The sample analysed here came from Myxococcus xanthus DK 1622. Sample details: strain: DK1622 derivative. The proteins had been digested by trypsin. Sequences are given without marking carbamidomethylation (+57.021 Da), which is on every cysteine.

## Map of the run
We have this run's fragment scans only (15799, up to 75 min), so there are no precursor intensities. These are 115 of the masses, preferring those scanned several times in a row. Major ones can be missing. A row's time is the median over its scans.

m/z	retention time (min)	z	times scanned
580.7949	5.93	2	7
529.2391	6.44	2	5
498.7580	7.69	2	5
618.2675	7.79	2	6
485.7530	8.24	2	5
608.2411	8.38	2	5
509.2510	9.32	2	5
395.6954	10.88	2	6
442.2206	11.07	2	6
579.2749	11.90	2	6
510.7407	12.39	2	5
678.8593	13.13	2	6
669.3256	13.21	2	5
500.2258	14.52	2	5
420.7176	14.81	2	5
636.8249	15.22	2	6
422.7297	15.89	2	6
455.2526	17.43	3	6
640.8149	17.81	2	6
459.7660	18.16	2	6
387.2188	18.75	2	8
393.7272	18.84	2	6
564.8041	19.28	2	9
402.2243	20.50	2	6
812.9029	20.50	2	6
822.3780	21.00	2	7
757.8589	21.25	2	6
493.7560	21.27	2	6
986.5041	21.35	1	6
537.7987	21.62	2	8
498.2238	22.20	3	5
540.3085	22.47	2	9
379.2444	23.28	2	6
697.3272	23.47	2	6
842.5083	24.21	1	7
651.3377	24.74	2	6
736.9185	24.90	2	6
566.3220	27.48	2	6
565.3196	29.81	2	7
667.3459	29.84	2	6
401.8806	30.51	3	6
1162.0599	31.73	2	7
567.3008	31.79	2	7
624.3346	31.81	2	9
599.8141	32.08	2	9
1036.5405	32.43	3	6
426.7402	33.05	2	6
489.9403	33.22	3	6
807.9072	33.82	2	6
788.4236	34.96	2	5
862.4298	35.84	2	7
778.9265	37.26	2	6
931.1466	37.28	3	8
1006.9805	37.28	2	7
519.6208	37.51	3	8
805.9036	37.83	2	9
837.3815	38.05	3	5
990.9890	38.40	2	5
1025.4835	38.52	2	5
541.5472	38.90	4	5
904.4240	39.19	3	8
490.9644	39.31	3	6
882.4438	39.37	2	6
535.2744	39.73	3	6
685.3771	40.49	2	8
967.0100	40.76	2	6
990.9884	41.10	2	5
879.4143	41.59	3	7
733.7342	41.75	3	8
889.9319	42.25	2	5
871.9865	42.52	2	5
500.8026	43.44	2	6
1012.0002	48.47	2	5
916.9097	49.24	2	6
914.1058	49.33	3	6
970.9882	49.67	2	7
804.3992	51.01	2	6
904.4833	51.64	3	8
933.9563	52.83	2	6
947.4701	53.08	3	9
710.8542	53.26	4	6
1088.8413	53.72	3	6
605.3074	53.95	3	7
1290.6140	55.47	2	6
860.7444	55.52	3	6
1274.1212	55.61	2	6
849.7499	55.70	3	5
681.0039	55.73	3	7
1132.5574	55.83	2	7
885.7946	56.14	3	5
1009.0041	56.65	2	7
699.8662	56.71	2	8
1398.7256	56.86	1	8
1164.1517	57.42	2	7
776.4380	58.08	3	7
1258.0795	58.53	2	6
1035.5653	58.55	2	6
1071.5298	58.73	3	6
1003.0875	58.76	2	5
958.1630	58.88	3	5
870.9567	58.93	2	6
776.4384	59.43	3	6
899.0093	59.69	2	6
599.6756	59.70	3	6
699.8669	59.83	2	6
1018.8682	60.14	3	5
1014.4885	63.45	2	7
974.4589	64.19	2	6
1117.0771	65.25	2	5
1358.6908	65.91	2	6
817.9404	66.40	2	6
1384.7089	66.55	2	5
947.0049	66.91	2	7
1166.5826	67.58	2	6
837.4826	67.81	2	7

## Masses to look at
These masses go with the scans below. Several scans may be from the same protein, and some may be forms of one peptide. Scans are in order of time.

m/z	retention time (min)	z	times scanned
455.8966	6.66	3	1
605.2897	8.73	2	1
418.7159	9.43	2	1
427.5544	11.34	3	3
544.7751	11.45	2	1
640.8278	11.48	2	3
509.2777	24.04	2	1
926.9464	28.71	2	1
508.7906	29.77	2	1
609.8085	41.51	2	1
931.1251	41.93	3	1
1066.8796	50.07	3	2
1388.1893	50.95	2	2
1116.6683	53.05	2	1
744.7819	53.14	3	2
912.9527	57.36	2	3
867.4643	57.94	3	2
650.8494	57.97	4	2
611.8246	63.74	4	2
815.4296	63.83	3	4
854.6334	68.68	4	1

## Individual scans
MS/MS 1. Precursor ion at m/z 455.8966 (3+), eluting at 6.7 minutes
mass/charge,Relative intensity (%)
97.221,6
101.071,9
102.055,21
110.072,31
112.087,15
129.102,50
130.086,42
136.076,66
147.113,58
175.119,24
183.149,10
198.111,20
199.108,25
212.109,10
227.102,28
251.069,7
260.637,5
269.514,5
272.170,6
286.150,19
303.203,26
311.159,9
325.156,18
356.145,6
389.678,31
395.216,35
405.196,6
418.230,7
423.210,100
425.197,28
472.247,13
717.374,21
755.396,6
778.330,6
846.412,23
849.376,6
Ions assigned: y1 147.113, y3 303.203, y4 418.230, y7 717.374, y8 846.412, y9++ 472.247, b2 286.150, b3 423.210, b3++ 212.109, b4++ 260.637, b5++ 325.156, b6++ 389.678, b7 849.376, b7++ 425.197, y1-H2O 129.102, y1-NH3 130.086, b3-H2O 405.196, a3 395.216, internal PE-CO 199.108, internal PE 227.102, internal PEE 356.145, imm. E 102.055, imm. H 110.072, imm. R-NH3 112.087
Sequence: REHPEEAVDGVK
Confidence: 99%
From: Proton/peptide symporter family protein (MXAN_2608, Q1D946)

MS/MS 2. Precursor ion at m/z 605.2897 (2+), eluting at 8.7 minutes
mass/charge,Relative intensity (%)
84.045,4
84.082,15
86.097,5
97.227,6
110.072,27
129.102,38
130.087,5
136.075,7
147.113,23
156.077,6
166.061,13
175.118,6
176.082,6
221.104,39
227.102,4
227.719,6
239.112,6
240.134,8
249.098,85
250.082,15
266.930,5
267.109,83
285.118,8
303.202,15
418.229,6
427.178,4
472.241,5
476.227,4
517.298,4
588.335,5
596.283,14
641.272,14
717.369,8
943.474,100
Against scan 1, the neutral mass is about 156.10 Da lighter. Recurring here: scan 1's y1, y3, y4 and y9++. Moved by the same mass: that scan's b3 to 267.109 (b2 here).
Ions assigned: y1 147.113, y3 303.202, y4 418.229, y5 517.298, y6 588.335, y9 943.474, y9++ 472.241, b2 267.109, y1-H2O 129.102, y1-NH3 130.087, b2-H2O 249.098, a2 239.112, prec-H2O++ 596.283, internal PE 227.102, imm. E-H2O 84.045, imm. K-NH3 84.082, imm. H 110.072
Sequence: EHPEEAVDGVK
Confidence: 99%
From: Proton/peptide symporter family protein (MXAN_2608, Q1D946)

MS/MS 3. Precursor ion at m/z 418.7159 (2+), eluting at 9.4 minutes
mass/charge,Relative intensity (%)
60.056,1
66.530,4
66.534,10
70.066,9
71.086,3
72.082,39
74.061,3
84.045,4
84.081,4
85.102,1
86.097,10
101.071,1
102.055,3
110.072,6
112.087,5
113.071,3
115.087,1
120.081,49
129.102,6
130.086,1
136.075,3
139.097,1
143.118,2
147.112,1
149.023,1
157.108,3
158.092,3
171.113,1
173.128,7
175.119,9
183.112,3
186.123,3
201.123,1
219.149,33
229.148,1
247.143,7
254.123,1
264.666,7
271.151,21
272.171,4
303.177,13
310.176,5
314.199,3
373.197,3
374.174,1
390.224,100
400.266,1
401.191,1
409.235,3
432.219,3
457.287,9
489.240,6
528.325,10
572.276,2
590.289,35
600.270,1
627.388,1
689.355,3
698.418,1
Ions assigned: y1 175.119, y3 303.177, y4 432.219, y5 489.240, y6 590.289, y7 689.355, b2 247.143, y1-H2O 157.108, y1-NH3 158.092, y6-H2O 572.276, a2 219.149, internal VT-CO 173.128, internal VT-H2O 183.112, internal VT 201.123, imm. V 72.082, imm. T 74.061, imm. E-H2O 84.045, imm. E 102.055, imm. R-NH3 112.087, imm. F 120.081
Sequence: FVTGEAGR
Confidence: 99%
From: DUF4340 domain-containing protein (MXAN_0446, Q1DF57)

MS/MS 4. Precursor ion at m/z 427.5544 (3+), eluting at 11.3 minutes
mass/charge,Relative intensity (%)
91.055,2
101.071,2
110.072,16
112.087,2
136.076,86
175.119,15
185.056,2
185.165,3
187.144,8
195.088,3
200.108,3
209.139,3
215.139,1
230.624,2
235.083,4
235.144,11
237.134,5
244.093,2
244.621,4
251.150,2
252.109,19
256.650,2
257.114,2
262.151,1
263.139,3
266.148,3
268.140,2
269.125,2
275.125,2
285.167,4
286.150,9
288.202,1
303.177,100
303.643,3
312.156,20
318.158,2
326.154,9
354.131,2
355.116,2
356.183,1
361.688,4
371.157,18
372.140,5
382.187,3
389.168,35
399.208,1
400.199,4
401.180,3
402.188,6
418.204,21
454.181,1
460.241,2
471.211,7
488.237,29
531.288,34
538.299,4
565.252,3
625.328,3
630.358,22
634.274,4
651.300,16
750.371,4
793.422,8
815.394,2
Ions assigned: y1 175.119, y2 303.177, y3 418.204, y4 531.288, y4++ 266.148, y5 630.358, y6 793.422, b2 252.109, b3 389.168, b3++ 195.088, b4 488.237, b4++ 244.621, b5 651.300, b5++ 326.154, b6 750.371, y2-H2O 285.167, y2-NH3 286.150, y3-NH3 401.180, b2-NH3 235.083, b3-H2O 371.157, b3-NH3 372.140, b4-NH3 471.211, b5-NH3 634.274, a4 460.241, internal HV-CO 209.139, internal VY-CO 235.144, internal HV 237.134, internal DQ 244.093, internal VY 263.139, internal HH 275.125, internal HVY 400.199, imm. Q 101.071, imm. H 110.072, imm. R-NH3 112.087, imm. Y 136.076
Sequence: NHHVYVLDQR
Confidence: 99%
From: Hydrolase, alpha/beta fold family (MXAN_0201, Q1DFU0)

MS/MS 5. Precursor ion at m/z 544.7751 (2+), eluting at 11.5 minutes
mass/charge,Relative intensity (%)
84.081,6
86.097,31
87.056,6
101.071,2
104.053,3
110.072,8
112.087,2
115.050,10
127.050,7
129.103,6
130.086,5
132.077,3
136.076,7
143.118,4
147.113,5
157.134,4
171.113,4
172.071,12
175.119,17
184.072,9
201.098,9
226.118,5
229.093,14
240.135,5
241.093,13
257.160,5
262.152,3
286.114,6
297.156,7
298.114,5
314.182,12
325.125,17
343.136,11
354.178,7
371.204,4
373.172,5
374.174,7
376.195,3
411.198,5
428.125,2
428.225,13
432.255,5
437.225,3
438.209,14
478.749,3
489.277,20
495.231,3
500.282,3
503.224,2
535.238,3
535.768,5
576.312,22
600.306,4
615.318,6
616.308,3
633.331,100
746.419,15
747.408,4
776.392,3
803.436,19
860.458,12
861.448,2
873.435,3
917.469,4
Ions assigned: no ion series assigned
Sequence: unassigned

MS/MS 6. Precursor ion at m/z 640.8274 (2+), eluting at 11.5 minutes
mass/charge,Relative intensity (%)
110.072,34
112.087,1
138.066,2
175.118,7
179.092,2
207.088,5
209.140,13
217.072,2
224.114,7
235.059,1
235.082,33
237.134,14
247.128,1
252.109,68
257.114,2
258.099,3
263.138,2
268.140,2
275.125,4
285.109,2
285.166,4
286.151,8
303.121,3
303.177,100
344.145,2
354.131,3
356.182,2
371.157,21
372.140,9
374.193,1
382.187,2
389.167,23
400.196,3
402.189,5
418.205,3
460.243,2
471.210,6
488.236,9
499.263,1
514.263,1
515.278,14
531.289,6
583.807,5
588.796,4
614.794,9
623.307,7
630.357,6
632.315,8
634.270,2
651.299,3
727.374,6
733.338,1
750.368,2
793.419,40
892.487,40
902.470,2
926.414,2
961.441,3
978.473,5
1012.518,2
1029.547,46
The same neutral mass as scan 4, in a different charge state and at about the same time. Shared peaks include that scan's b5, b6, y1, y2, y3, y4, y5 and y6.
Ions assigned: y1 175.118, y2 303.177, y3 418.205, y4 531.289, y5 630.357, y6 793.419, y7 892.487, y8 1029.547, y8++ 515.278, y9++ 583.807, b2 252.109, b3 389.167, b4 488.236, b5 651.299, b6 750.368, b8 978.473, y2-H2O 285.166, y2-NH3 286.151, y3-H2O 400.196, y4-NH3 514.263, y8-NH3 1012.518, b2-NH3 235.082, b3-H2O 371.157, b3-NH3 372.140, b4-NH3 471.210, b5-NH3 634.270, b6-NH3 733.338, a2 224.114, a4 460.243, a5 623.307, prec-NH3++ 632.315, internal HV-CO 209.140, internal HV 237.134, internal HH-CO 247.128, internal VY 263.138, internal HH 275.125, internal HHV 374.193, internal HVYV 499.263, imm. H 110.072, imm. R-NH3 112.087
Sequence: NHHVYVLDQR
Confidence: 99%
From: Hydrolase, alpha/beta fold family (MXAN_0201, Q1DFU0)

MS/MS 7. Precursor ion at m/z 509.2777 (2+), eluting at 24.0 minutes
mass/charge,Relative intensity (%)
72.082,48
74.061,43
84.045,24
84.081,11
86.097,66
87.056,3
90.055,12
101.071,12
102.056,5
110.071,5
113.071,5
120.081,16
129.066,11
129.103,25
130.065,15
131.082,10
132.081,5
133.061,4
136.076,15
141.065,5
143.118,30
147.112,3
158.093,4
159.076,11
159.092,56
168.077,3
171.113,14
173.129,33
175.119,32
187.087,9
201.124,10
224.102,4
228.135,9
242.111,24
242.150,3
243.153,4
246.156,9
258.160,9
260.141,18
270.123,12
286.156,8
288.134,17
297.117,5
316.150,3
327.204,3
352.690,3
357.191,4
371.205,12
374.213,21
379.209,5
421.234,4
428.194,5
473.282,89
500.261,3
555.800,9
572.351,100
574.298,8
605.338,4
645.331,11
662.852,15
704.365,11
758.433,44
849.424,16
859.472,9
Ions assigned: y1 175.119, y2 246.156, y3 374.213, y4 473.282, y5 572.351, y6 758.433, y7 859.472, b2 159.076, y1-NH3 158.093, y3-NH3 357.191, y6-NH3++ 371.205, y7-H2O++ 421.234, b2-H2O 141.065, b3-H2O 242.111, b4-H2O 428.194, a2 131.082, internal VQ 228.135, internal WV-CO 258.160, internal TW-CO 260.141, internal TW-H2O 270.123, internal WV 286.156, internal TW 288.134, internal VVQ 327.204, imm. V 72.082, imm. T 74.061, imm. Q-NH3 84.045, imm. Q 101.071, imm. W 159.092
Sequence: ASTWVVQAR
Confidence: 99%
From: Proton/peptide symporter family protein (MXAN_2608, Q1D946)

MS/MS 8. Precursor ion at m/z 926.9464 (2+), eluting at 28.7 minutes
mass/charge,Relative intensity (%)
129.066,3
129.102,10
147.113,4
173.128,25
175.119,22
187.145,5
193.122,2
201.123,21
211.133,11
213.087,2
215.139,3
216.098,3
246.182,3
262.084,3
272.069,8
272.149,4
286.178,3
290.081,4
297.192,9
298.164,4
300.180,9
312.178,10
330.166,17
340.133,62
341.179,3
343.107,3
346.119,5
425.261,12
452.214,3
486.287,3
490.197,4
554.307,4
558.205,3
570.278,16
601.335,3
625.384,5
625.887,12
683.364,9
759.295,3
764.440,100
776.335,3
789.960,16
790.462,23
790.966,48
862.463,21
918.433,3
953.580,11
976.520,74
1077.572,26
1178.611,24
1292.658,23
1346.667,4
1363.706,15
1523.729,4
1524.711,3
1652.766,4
Ions assigned: y1 175.119, y2 312.178, y3 425.261, y4 554.307, y6 764.440, y8 976.520, y9 1077.572, y10 1178.611, y11 1292.658, y12 1363.706, y13 1523.729, y14 1652.766, b2 201.123, b3 330.166, b4 490.197, b7 776.335, y12-NH3 1346.667, b7-NH3 759.295, b14-NH3 1524.711, a2 173.128, prec-NH3++ 918.433, internal PD 213.087, internal NT 216.098, internal EC-CO 262.084, internal EC-H2O 272.069, internal EC 290.081, internal CAN 346.119
Sequence: TVECANTTPDPLELHR
Confidence: 99%
From: UDP-N-acetylmuramoyl-L-alanyl-D-glutamate--2,6-diaminopimelate ligase (murE, Q1D0S5)

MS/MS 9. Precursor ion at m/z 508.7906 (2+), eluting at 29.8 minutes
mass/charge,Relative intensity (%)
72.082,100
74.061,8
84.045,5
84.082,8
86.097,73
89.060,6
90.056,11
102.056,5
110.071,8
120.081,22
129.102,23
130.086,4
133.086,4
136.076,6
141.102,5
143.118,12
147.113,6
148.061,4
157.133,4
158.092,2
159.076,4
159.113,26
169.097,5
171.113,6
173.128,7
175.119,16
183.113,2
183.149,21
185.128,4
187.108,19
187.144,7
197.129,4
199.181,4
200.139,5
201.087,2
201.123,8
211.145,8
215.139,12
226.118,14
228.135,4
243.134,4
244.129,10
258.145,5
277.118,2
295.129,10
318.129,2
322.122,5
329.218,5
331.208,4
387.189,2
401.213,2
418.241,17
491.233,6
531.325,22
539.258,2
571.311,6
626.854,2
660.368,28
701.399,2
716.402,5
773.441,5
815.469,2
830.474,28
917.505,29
Ions assigned: y1 175.119, y3 331.208, y4 418.241, y5 531.325, y6 660.368, y8 830.474, y9 917.505, b2 187.108, b3 244.129, y1-NH3 158.092, y4-NH3 401.213, b2-H2O 169.097, b3-H2O 226.118, a2 159.113, internal GL-CO 143.118, internal GL 171.113, internal LS-CO 173.128, internal LS-H2O 183.113, internal LS 201.123, internal LE-CO 215.139, internal LE 243.134, internal SGL 258.145, internal SGLE 387.189, imm. V 72.082, imm. E-H2O 84.045, imm. L/I 86.097, imm. E 102.056
Sequence: VSGLELSGVR
Confidence: 99%
From: DUF4340 domain-containing protein (MXAN_0446, Q1DF57)

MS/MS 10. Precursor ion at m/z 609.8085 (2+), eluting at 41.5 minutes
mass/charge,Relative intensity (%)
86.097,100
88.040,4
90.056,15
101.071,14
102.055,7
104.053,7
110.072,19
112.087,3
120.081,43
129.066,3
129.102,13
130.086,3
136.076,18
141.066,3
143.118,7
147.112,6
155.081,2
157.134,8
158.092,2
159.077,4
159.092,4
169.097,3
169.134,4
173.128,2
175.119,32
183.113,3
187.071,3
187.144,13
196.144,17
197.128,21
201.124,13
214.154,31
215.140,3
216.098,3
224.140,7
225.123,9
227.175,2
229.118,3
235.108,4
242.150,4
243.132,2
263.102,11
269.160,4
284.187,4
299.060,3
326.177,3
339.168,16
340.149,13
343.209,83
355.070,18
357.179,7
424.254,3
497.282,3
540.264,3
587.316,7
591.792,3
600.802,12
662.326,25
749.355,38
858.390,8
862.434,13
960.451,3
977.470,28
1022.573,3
Ions assigned: y1 175.119, y3 343.209, y6 662.326, y7 749.355, y8 862.434, y9 977.470, b2 242.150, b3 357.179, y1-NH3 158.092, y3-NH3 326.177, y9-NH3 960.451, b2-H2O 224.140, b2-NH3 225.123, b3-H2O 339.168, b3-NH3 340.149, b5-NH3 540.264, b8-H2O 858.390, a1 101.071, a2 214.154, prec-H2O++ 600.802, internal PA 169.097, internal LS-CO 173.128, internal LS-H2O 183.113, internal LS 201.124, internal LD 229.118, internal FD-CO 235.108, internal FD 263.102, imm. L/I 86.097, imm. D 88.040, imm. R-NH3 112.087, imm. F 120.081
Sequence: QLDLSGFDPAR
Confidence: 99%
From: DUF4340 domain-containing protein (MXAN_0446, Q1DF57)

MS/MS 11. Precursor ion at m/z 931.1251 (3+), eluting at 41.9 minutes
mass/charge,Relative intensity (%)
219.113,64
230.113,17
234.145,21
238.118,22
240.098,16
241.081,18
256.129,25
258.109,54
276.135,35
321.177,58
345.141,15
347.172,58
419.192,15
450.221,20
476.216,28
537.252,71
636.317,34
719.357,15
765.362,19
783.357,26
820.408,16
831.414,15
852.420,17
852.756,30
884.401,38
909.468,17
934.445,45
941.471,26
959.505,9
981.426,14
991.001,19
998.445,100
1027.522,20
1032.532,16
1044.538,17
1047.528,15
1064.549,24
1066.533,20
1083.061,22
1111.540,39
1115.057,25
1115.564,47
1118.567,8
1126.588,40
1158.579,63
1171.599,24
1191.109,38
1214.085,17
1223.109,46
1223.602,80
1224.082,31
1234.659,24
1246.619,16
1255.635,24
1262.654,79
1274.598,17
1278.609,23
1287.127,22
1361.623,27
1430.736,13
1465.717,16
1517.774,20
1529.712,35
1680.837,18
Ions assigned: y2 234.145, y3 321.177, y4 450.221, y5 537.252, y6 636.317, y7 783.357, y8 884.401, y9 998.445, y10 1111.540, y11 1274.598, y12 1361.623, y14 1529.712, y14++ 765.362, y17++ 941.471, y18++ 991.001, y19++ 1064.549, y20++ 1115.057, y21++ 1158.579, y22++ 1223.109, y23++ 1287.127, b2 219.113, b3 347.172, b4 476.216, b9 1066.533, b11 1262.654, b13 1430.736, b14 1517.774, b15 1680.837, y7-CH4SO 719.357, y8-CH4SO 820.408, y9-CH4SO 934.445, y9-NH3 981.426, y10-CH4SO 1047.528, y14-CH4SO 1465.717, y17-CH4SO++ 909.468, y20-CH4SO++ 1083.061, y21-CH4SO++ 1126.588, y22-CH4SO++ 1191.109, y22-H2O++ 1214.085, y23-NH3++ 1278.609, a11 1234.659, internal QE-CO 230.113, internal PAS-H2O 238.118, internal QE-H2O 240.098, internal PAS 256.129, internal QE 258.109, internal FQ 276.135, internal QES 345.141, internal PASY 419.192, y20++ iso1 1115.564, y22++ iso1 1223.602
Sequence: AFQESTFVRPVPASYINTM[Oxidation]VSESSK
Confidence: 99%
From: Hydrolase, alpha/beta fold family (MXAN_0201, Q1DFU0)

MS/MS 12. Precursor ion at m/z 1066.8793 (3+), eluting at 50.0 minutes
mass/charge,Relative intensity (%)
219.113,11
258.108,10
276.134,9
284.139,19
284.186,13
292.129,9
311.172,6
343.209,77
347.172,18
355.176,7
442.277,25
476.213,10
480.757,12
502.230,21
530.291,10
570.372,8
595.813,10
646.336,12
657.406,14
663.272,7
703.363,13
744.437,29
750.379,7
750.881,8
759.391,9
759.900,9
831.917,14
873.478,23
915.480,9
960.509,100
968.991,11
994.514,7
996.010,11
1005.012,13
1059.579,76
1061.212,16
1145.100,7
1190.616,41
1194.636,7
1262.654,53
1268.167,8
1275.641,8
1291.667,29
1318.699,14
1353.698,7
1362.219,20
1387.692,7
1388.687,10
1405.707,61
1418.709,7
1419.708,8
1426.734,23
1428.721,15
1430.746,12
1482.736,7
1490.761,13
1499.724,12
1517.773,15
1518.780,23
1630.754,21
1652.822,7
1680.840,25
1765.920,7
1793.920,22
Relative to scan 11, the neutral mass is about 407.26 Da heavier. Recurring here: that scan's b2, b3, b4, b11, b13, b14 and b15. Moved by the same mass, divided by the ion's charge: that scan's y7 to 1190.616 (y11 here), y8 to 1291.667 (y12 here), y9 to 1405.707 (y13 here), y10 to 1518.780 (y14 here), y14++ to 968.991 (y18++ here).
Ions assigned: y3 343.209, y4 442.277, y5 570.372, y6 657.406, y7 744.437, y8 873.478, y9 960.509, y9++ 480.757, y10 1059.579, y10++ 530.291, y11 1190.616, y11++ 595.813, y12 1291.667, y12++ 646.336, y13 1405.707, y13++ 703.363, y14 1518.780, y14++ 759.900, y18++ 968.991, y21++ 1145.100, y22++ 1194.636, y23++ 1268.167, y24++ 1318.699, y25++ 1362.219, y26++ 1426.734, y27++ 1490.761, b2 219.113, b3 347.172, b4 476.213, b11 1262.654, b13 1430.746, b14 1517.773, b14++ 759.391, b15 1680.840, b16 1793.920, b18++ 1005.012, b26++ 1428.721, y13-H2O 1387.692, y13-NH3 1388.687, y25-NH3++ 1353.698, b14-H2O++ 750.379, b14-NH3++ 750.881, b15-H2O++ 831.917, b18-H2O++ 996.010, b26-H2O++ 1419.708, a16 1765.920, prec-NH3+++ 1061.212, internal QE 258.108, internal FQ 276.134
Sequence: AFQESTFVRPVPASYINTMVSESSKVPAR
Confidence: 99%
From: Hydrolase, alpha/beta fold family (MXAN_0201, Q1DFU0)

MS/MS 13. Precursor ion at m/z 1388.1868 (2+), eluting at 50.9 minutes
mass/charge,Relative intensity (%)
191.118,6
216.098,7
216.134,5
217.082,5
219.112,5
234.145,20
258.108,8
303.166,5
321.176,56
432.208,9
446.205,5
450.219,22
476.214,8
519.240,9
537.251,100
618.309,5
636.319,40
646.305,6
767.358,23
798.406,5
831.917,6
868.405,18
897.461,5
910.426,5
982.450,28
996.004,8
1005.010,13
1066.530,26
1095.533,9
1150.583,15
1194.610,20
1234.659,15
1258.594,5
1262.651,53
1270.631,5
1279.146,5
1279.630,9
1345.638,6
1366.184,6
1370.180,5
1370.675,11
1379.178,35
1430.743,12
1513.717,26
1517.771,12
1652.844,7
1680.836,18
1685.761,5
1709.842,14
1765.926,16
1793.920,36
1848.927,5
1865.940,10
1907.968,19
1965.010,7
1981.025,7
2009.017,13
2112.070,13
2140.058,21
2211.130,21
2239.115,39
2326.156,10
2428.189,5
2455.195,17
Compared with scan 11, this peptide measures about 15.99 Da lighter. Recurring here: scan 11's b13, b14, b15, y2, y3, y4, y5 and y6. Shifted by that mass: scan 11's y7 to 767.358, y8 to 868.405, y9 to 982.450, y10 to 1095.533, y11 to 1258.594.
Ions assigned: y2 234.145, y3 321.176, y4 450.219, y5 537.251, y6 636.319, y7 767.358, y8 868.405, y9 982.450, y10 1095.533, y11 1258.594, y12 1345.638, y14 1513.717, y16 1709.842, y17 1865.940, y18 1965.010, y19 2112.070, y21++ 1150.583, b2 219.112, b4 476.214, b8 910.426, b9 1066.530, b11 1262.651, b13 1430.743, b14 1517.771, b15 1680.836, b16 1793.920, b16++ 897.461, b17 1907.968, b18 2009.017, b18++ 1005.010, b19 2140.058, b20 2239.115, b21 2326.156, b22 2455.195, y2-H2O 216.134, y3-H2O 303.166, y4-H2O 432.208, y5-H2O 519.240, y6-H2O 618.309, y17-NH3 1848.927, b15-H2O++ 831.917, b18-H2O++ 996.004, a2 191.118, a11 1234.659, a15 1652.844, a16 1765.926, a18 1981.025, a20 2211.130, prec-H2O++ 1379.178, internal NT 216.098, internal ES 217.082, internal QE 258.108, internal NTMV 446.205
Sequence: AFQESTFVRPVPASYINTMVSESSK
Confidence: 99%
From: Hydrolase, alpha/beta fold family (MXAN_0201, Q1DFU0)

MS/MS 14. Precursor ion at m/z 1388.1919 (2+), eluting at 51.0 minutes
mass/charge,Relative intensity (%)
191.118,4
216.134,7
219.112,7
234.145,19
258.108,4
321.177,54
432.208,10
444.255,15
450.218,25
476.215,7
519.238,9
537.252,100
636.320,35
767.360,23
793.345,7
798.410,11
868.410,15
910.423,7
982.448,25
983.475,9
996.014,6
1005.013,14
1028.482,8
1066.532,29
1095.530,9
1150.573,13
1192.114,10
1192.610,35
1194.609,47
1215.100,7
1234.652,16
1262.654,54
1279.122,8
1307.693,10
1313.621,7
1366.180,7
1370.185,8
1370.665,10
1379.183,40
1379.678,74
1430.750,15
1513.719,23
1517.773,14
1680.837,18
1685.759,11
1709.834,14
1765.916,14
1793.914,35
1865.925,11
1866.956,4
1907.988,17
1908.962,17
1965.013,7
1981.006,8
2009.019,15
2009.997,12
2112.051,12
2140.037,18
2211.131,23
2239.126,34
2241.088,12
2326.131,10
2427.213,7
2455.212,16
Same precursor as scan 13 and at about the same time. The peaks in common include scan 13's y9, y10, y14, y16, y17, y18, y19 and y21++.
Ions assigned: y2 234.145, y3 321.177, y4 450.218, y5 537.252, y6 636.320, y7 767.360, y8 868.410, y9 982.448, y10 1095.530, y14 1513.719, y16 1709.834, y17 1865.925, y18 1965.013, y19 2112.051, y21++ 1150.573, y22++ 1215.100, y23++ 1279.122, b2 219.112, b4 476.215, b8 910.423, b9 1066.532, b11 1262.654, b13 1430.750, b14 1517.773, b15 1680.837, b16 1793.914, b17 1907.988, b18 2009.019, b18++ 1005.013, b19 2140.037, b20 2239.126, b21 2326.131, b22 2455.212, y2-H2O 216.134, y4-H2O 432.208, y5-H2O 519.238, b7-H2O 793.345, b18-H2O++ 996.014, a2 191.118, a11 1234.652, a16 1765.916, a18 1981.006, a20 2211.131, a22 2427.213, prec-H2O++ 1379.183, prec-NH3++ 1379.678, internal QE 258.108
Sequence: AFQESTFVRPVPASYINTMVSESSK
Confidence: 99%
From: Hydrolase, alpha/beta fold family (MXAN_0201, Q1DFU0)
Likely interfering peptide: SGQLYGDAHVWVQDEPPQVDYADGQVIPGELPQEPATR/3 at m/z 1388.00, with y4 444.255, y7 798.410, b10 1028.482, y11 1194.609, y12 1307.693, b12 1313.621, b15 1685.759

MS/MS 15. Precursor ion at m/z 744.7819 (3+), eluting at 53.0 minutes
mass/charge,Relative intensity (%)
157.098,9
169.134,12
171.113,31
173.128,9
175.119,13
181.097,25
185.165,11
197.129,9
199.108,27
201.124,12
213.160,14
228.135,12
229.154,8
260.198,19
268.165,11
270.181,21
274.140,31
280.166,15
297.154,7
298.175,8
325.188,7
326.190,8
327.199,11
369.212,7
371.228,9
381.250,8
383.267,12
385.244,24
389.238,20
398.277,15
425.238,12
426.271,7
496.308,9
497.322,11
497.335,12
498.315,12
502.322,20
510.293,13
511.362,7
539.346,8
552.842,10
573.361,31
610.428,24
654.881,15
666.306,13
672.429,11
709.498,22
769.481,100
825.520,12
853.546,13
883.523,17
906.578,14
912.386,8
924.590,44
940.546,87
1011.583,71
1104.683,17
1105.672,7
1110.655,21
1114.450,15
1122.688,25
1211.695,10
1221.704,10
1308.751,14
Ions assigned: y2 260.198, y3 389.238, y4 502.322, y5 573.361, y6 672.429, y7 769.481, y7++ 385.244, y8 883.523, y9 940.546, y10 1011.583, y11 1110.655, y12 1211.695, y13 1308.751, y13++ 654.881, b4 398.277, b6 610.428, b7 709.498, b9 853.546, b10 924.590, b12 1122.688, y3-H2O 371.228, b3-NH3 268.165, b4-NH3 381.250, b10-H2O 906.578, b12-H2O 1104.683, b12-NH3 1105.672, b12-H2O++ 552.842, internal VG 157.098, internal PV-CO 169.134, internal GL 171.113, internal TV-CO 173.128, internal PT-H2O 181.097, internal LV-CO 185.165, internal PV 197.129, internal PT 199.108, internal TV 201.124, internal LV 213.160, internal VAG 228.135, internal GLV 270.181, internal PTV-H2O 280.166, internal PTV 298.175, internal APTV 369.212, internal GLVL 383.267, internal PVALE 510.293
Sequence: VKGLVLVGSAPTVAGNPVALELK
Confidence: 98%
From: Hydrolase, alpha/beta fold family (MXAN_0201, Q1DFU0)

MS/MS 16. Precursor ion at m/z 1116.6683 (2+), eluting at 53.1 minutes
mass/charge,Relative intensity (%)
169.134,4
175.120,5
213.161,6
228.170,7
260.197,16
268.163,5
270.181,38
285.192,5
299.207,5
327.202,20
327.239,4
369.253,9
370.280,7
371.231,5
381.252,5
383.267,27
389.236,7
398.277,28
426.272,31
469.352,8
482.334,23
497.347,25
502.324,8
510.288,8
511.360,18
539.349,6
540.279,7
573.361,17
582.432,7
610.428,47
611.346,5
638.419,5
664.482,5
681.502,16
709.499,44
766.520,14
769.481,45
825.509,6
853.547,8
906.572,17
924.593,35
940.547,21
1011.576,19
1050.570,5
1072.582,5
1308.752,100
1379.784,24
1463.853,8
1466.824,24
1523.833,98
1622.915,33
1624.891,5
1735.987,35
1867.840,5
Same neutral mass as scan 15, at another charge and at about the same time. Recurring here: scan 15's y2, y3, y4, y5, y7, y9, y10 and y13.
Ions assigned: y2 260.197, y3 389.236, y4 502.324, y5 573.361, y7 769.481, y9 940.547, y10 1011.576, y13 1308.752, y14 1379.784, y15 1466.824, y16 1523.833, y17 1622.915, y18 1735.987, b2 228.170, b3 285.192, b4 398.277, b5 497.347, b6 610.428, b7 709.499, b8 766.520, b9 853.547, b10 924.593, b16 1463.853, y3-H2O 371.231, b3-NH3 268.163, b4-NH3 381.252, b10-H2O 906.572, a4 370.280, a5 469.352, a6 582.432, a7 681.502, internal LV 213.161, internal GLV 270.181, internal KGL 299.207, internal GLVL 383.267, internal PTVAGN 540.279
Sequence: VKGLVLVGSAPTVAGNPVALELK
Confidence: 99%
From: Hydrolase, alpha/beta fold family (MXAN_0201, Q1DFU0)

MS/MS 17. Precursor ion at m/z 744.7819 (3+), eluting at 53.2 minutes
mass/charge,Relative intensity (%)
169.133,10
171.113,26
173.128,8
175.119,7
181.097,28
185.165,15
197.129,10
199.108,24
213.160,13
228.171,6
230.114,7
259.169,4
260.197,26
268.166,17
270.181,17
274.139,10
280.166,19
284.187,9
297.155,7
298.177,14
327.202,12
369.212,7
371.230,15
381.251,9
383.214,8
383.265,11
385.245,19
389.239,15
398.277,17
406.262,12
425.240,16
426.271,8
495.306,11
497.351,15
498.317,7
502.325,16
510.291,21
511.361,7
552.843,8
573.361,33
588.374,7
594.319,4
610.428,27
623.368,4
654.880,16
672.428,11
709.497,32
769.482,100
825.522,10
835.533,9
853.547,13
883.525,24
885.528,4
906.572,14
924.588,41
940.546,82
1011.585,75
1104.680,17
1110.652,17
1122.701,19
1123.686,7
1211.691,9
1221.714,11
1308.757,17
The same precursor as scan 15 and at about the same time. Recurring here: that scan's y7++, y8, y9, y10, y11, y12, y13 and y13++.
Ions assigned: y2 260.197, y3 389.239, y4 502.325, y5 573.361, y6 672.428, y7 769.482, y7++ 385.245, y8 883.525, y9 940.546, y10 1011.585, y11 1110.652, y12 1211.691, y13 1308.757, y13++ 654.880, b2 228.171, b4 398.277, b6 610.428, b7 709.497, b9 853.547, b10 924.588, y3-H2O 371.230, b3-NH3 268.166, b4-NH3 381.251, b9-H2O 835.533, b10-H2O 906.572, b12-H2O 1104.680, b12-H2O++ 552.843, internal PV-CO 169.133, internal GL 171.113, internal PT-H2O 181.097, internal LV-CO 185.165, internal PV 197.129, internal PT 199.108, internal LV 213.160, internal GLV 270.181, internal PTV-H2O 280.166, internal PTV 298.177, internal APTV 369.212, internal GLVL 383.265, internal PVALE 510.291
Sequence: VKGLVLVGSAPTVAGNPVALELK
Confidence: 99%
From: Hydrolase, alpha/beta fold family (MXAN_0201, Q1DFU0)

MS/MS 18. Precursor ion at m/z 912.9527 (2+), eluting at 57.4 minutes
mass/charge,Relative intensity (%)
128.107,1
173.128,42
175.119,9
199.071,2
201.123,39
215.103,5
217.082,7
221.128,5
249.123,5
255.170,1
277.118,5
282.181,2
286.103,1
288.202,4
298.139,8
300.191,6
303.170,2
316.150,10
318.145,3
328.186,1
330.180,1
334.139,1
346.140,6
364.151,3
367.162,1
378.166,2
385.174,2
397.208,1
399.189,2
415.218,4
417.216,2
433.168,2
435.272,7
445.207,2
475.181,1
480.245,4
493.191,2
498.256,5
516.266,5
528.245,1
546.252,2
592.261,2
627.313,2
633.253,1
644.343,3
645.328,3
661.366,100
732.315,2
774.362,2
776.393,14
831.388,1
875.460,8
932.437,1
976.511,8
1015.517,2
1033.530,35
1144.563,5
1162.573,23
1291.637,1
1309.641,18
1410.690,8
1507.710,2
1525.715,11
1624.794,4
Ions assigned: y1 175.119, y2 288.202, y3 435.272, y5 661.366, y6 776.393, y7 875.460, y8 976.511, y9 1033.530, y10 1162.573, y11 1309.641, y12 1410.690, y13 1525.715, y14 1624.794, b2 201.123, b3 300.191, b4 415.218, b5 516.266, y5-NH3 644.343, y8-NH3++ 480.245, y9-H2O 1015.517, y10-H2O 1144.563, y11-H2O 1291.637, y13-H2O 1507.710, b3-H2O 282.181, b4-H2O 397.208, b5-H2O 498.256, b6-H2O 645.328, b7-H2O 774.362, b8-H2O 831.388, b9-H2O 932.437, a2 173.128, internal DT-H2O 199.071, internal VD 215.103, internal DT 217.082, internal TF-CO 221.128, internal TF 249.123, internal FE 277.118, internal VDT-H2O 298.139, internal VDT 316.150, internal IVD 328.186, internal FEG 334.139, internal DTF-H2O 346.140, internal DTF 364.151, internal TFE 378.166, internal DTFE 493.191
Sequence: SIVDTFEGTVDPEFIR
Confidence: 99%
From: Hydrolase, alpha/beta fold family (MXAN_0201, Q1DFU0)

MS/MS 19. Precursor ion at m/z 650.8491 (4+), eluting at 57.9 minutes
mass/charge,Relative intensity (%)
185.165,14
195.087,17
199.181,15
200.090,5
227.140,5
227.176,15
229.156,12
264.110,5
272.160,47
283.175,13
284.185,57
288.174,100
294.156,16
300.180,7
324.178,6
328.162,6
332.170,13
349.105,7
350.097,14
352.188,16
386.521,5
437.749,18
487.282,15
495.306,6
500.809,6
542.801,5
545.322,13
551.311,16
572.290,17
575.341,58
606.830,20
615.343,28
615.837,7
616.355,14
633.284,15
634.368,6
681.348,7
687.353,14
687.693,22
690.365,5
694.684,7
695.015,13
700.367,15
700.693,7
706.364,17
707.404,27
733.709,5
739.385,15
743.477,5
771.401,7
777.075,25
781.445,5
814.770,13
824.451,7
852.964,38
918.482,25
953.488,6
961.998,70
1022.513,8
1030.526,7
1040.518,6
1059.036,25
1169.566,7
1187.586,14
Ions assigned: y4 575.341, y4++ 288.174, y5 690.365, y7++ 437.749, y8++ 487.282, y9++ 551.311, y10++ 615.343, y12++ 707.404, y14++ 824.451, y15++ 852.964, y16++ 918.482, y17++ 961.998, y18++ 1030.526, y18+++ 687.353, y19++ 1059.036, y19+++ 706.364, y20+++ 739.385, y21+++ 777.075, y22+++ 814.770, b3 272.160, b10 953.488, b11 1040.518, b12 1187.586, y9-NH3++ 542.801, y10-NH3++ 606.830, b11-H2O 1022.513, b12-H2O 1169.566, internal GH 195.087, internal IL-CO 199.181, internal IL 227.176, internal VGH 294.156, internal AQQ 328.162, y18+++ iso1 687.693
Sequence: SAILVGHSMGSFIAQQVALDFPRR
Confidence: 99%
From: Hydrolase, alpha/beta fold family (MXAN_0201, Q1DFU0)

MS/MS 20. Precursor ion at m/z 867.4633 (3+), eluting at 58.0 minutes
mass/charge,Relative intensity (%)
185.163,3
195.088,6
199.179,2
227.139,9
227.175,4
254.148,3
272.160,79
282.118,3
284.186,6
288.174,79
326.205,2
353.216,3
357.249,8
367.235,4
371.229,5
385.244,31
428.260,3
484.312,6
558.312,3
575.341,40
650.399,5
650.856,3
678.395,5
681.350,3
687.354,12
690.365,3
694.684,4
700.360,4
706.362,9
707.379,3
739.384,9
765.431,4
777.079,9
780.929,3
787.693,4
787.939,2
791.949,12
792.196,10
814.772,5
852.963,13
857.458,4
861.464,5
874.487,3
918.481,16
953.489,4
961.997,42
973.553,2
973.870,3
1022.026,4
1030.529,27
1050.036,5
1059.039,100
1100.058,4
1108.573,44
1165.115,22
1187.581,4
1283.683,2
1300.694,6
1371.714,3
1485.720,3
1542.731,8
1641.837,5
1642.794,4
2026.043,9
Same neutral mass as scan 19, at another charge and at about the same time. Shared peaks include that scan's y5, y15++, y16++, y17++, y18++, y19++, y21+++ and y22+++.
Ions assigned: y4 575.341, y4++ 288.174, y5 690.365, y7 874.487, y8 973.553, y11++ 650.856, y13++ 780.929, y15++ 852.963, y16++ 918.481, y17++ 961.997, y18++ 1030.529, y19++ 1059.039, y20++ 1108.573, y21++ 1165.115, y21+++ 777.079, y22+++ 814.772, b3 272.160, b4 385.244, b5 484.312, b7 678.395, b8 765.431, b10 953.489, b12 1187.581, b14 1371.714, b20 2026.043, y4-NH3 558.312, y7-NH3 857.458, y11-NH3 1283.683, y19-H2O++ 1050.036, y20-NH3++ 1100.058, b3-H2O 254.148, b4-H2O 367.235, a4 357.249, a7 650.399, prec-H2O+++ 861.464, prec++ 1300.694, internal GH 195.088, internal IL-CO 199.179, internal IL 227.175, internal GHS 282.118
Sequence: SAILVGHSMGSFIAQQVALDFPRR
Confidence: 99%
From: Hydrolase, alpha/beta fold family (MXAN_0201, Q1DFU0)

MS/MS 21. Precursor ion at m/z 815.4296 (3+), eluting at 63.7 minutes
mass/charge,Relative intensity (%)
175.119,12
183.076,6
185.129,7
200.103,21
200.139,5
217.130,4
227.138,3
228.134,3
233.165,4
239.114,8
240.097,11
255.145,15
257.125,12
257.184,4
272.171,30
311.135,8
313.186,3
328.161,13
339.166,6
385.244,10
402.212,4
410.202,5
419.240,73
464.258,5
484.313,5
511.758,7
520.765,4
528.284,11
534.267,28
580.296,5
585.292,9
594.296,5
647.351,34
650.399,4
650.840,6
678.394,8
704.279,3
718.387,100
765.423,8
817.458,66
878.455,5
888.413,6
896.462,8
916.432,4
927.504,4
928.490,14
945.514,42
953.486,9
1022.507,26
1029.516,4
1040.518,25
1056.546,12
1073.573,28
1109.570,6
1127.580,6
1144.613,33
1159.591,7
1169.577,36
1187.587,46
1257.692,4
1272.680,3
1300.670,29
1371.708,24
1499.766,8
Compared with scan 19, the neutral mass is about 156.10 Da lighter. Recurring here: that scan's b10, b11 and b12. Shifted by that mass: scan 19's y4 to 419.240 (y3 here), y5 to 534.267 (y4 here).
Ions assigned: y1 175.119, y2 272.171, y3 419.240, y4 534.267, y5 647.351, y6 718.387, y7 817.458, y8 945.514, y9 1073.573, y10 1144.613, y11 1257.692, b4 385.244, b5 484.313, b7 678.394, b8 765.423, b9 896.462, b10 953.486, b11 1040.518, b11++ 520.765, b12 1187.587, b12++ 594.296, b13 1300.670, b13++ 650.840, b14 1371.708, b15 1499.766, y2-NH3 255.145, y3-NH3 402.212, y8-H2O 927.504, y8-NH3 928.490, y8-H2O++ 464.258, y9-NH3 1056.546, y9-H2O++ 528.284, y10-NH3 1127.580, b9-H2O 878.455, b11-H2O 1022.507, b11-H2O++ 511.758, b12-H2O 1169.577, b12-H2O++ 585.292, a7 650.399, a12 1159.591, a13 1272.680, internal AI 185.129, internal AQ 200.103, internal QV-CO 200.139, internal QV 228.134, internal QQ 257.125, internal IAQ 313.186, internal AQQ 328.161
Sequence: SAILVGHSMGSFIAQQVALDFPR
Confidence: 99%
From: Hydrolase, alpha/beta fold family (MXAN_0201, Q1DFU0)

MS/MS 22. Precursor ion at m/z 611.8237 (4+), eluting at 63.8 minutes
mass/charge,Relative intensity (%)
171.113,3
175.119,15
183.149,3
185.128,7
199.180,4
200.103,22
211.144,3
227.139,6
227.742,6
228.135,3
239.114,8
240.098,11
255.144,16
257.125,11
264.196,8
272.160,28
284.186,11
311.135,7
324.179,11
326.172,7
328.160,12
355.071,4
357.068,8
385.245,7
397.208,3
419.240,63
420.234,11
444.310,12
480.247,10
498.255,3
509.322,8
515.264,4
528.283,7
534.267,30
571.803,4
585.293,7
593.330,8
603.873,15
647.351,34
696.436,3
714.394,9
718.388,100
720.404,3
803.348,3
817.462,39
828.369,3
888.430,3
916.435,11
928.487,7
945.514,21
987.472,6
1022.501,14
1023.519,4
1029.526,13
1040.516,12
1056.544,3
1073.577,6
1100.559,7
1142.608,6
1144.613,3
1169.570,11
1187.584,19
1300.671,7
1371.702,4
Same neutral mass as scan 21, at another charge and at about the same time. Recurring here: scan 21's y3, y4, y5, y6, y7, y8, y9 and y10.
Ions assigned: y1 175.119, y3 419.240, y4 534.267, y5 647.351, y5++ 324.179, y6 718.388, y7 817.462, y8 945.514, y9 1073.577, y10 1144.613, b3 272.160, b4 385.245, b11 1040.516, b12 1187.584, b13 1300.671, b14 1371.702, y2-NH3 255.144, y8-NH3 928.487, y9-NH3 1056.544, y9-H2O++ 528.283, b11-H2O 1022.501, b12-H2O 1169.570, b12-H2O++ 585.293, internal VA 171.113, internal AI 185.128, internal AQ 200.103, internal QV 228.135, internal QQ 257.125, internal AQQ 328.160
Sequence: SAILVGHSMGSFIAQQVALDFPR
Confidence: 99%
From: Hydrolase, alpha/beta fold family (MXAN_0201, Q1DFU0)

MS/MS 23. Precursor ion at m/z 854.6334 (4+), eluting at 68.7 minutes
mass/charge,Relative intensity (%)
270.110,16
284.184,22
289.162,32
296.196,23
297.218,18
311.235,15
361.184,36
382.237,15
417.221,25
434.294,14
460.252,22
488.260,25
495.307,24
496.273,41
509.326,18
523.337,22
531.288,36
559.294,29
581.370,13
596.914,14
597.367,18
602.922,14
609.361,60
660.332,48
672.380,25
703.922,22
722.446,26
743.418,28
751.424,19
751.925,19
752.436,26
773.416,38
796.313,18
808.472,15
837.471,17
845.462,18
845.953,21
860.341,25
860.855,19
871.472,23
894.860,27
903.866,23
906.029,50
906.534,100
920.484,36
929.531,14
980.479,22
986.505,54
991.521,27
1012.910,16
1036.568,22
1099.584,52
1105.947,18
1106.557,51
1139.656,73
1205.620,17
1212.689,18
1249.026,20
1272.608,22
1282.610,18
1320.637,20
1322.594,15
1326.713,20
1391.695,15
Ions assigned: y3 361.184, y4 460.252, y5 531.288, y6 660.332, y7 773.416, y8 920.484, y9 991.521, y9++ 496.273, y10 1106.557, y11 1205.620, y12 1320.637, y13 1391.695, b14++ 796.313, b15++ 860.341, b16++ 903.866, b16+++ 602.922, b18++ 1012.910, b20++ 1105.947, b16-H2O++ 894.860
Sequence: GHGDSTRPACCYTQQSFAADVDAFLEAVGER
Confidence: 90%
From: Hydrolase, alpha/beta fold family (MXAN_0201, Q1DFU0)

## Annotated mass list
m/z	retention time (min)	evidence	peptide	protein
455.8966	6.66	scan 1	REHPEEAVDGVK	Proton/peptide symporter family protein (Q1D946)
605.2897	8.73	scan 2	EHPEEAVDGVK	Proton/peptide symporter family protein (Q1D946)
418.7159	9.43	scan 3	FVTGEAGR	DUF4340 domain-containing protein (Q1DF57)
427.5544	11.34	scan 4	NHHVYVLDQR	Hydrolase, alpha/beta fold family (Q1DFU0)
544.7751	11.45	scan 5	not assigned	-
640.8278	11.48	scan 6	NHHVYVLDQR	Hydrolase, alpha/beta fold family (Q1DFU0)
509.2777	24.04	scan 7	ASTWVVQAR	Proton/peptide symporter family protein (Q1D946)
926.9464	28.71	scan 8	TVECANTTPDPLELHR	murE
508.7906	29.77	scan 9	VSGLELSGVR	DUF4340 domain-containing protein (Q1DF57)
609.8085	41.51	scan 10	QLDLSGFDPAR	DUF4340 domain-containing protein (Q1DF57)
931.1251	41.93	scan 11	AFQESTFVRPVPASYINTM[Oxidation]VSESSK	Hydrolase, alpha/beta fold family (Q1DFU0)
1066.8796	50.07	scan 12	AFQESTFVRPVPASYINTMVSESSKVPAR	Hydrolase, alpha/beta fold family (Q1DFU0)
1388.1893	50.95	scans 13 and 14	AFQESTFVRPVPASYINTMVSESSK	Hydrolase, alpha/beta fold family (Q1DFU0)
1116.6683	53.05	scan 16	VKGLVLVGSAPTVAGNPVALELK	Hydrolase, alpha/beta fold family (Q1DFU0)
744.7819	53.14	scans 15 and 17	VKGLVLVGSAPTVAGNPVALELK	Hydrolase, alpha/beta fold family (Q1DFU0)
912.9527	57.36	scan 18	SIVDTFEGTVDPEFIR	Hydrolase, alpha/beta fold family (Q1DFU0)
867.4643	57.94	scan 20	SAILVGHSMGSFIAQQVALDFPRR	Hydrolase, alpha/beta fold family (Q1DFU0)
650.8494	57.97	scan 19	SAILVGHSMGSFIAQQVALDFPRR	Hydrolase, alpha/beta fold family (Q1DFU0)
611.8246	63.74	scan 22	SAILVGHSMGSFIAQQVALDFPR	Hydrolase, alpha/beta fold family (Q1DFU0)
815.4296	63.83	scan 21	SAILVGHSMGSFIAQQVALDFPR	Hydrolase, alpha/beta fold family (Q1DFU0)
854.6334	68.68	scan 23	GHGDSTRPACCYTQQSFAADVDAFLEAVGER	Hydrolase, alpha/beta fold family (Q1DFU0)

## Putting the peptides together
- Scans 1, 2 and 7: 3 peptides of Proton/peptide symporter family protein (MXAN_2608, Q1D946). These scans cover residues 242-253 and 277-285 of its 484 residues.
- Scans 3, 9 and 10: 3 peptides of DUF4340 domain-containing protein (MXAN_0446, Q1DF57). These scans cover residues 38-58 and 103-110 of its 465 residues.
- Scans 4, 6, 11, 12, 13, 14, 15, 16, 17, 18, 19, 20, 21, 22 and 23: 8 peptides of Hydrolase, alpha/beta fold family (MXAN_0201, Q1DFU0). These scans cover residues 97-229 of its 314 residues.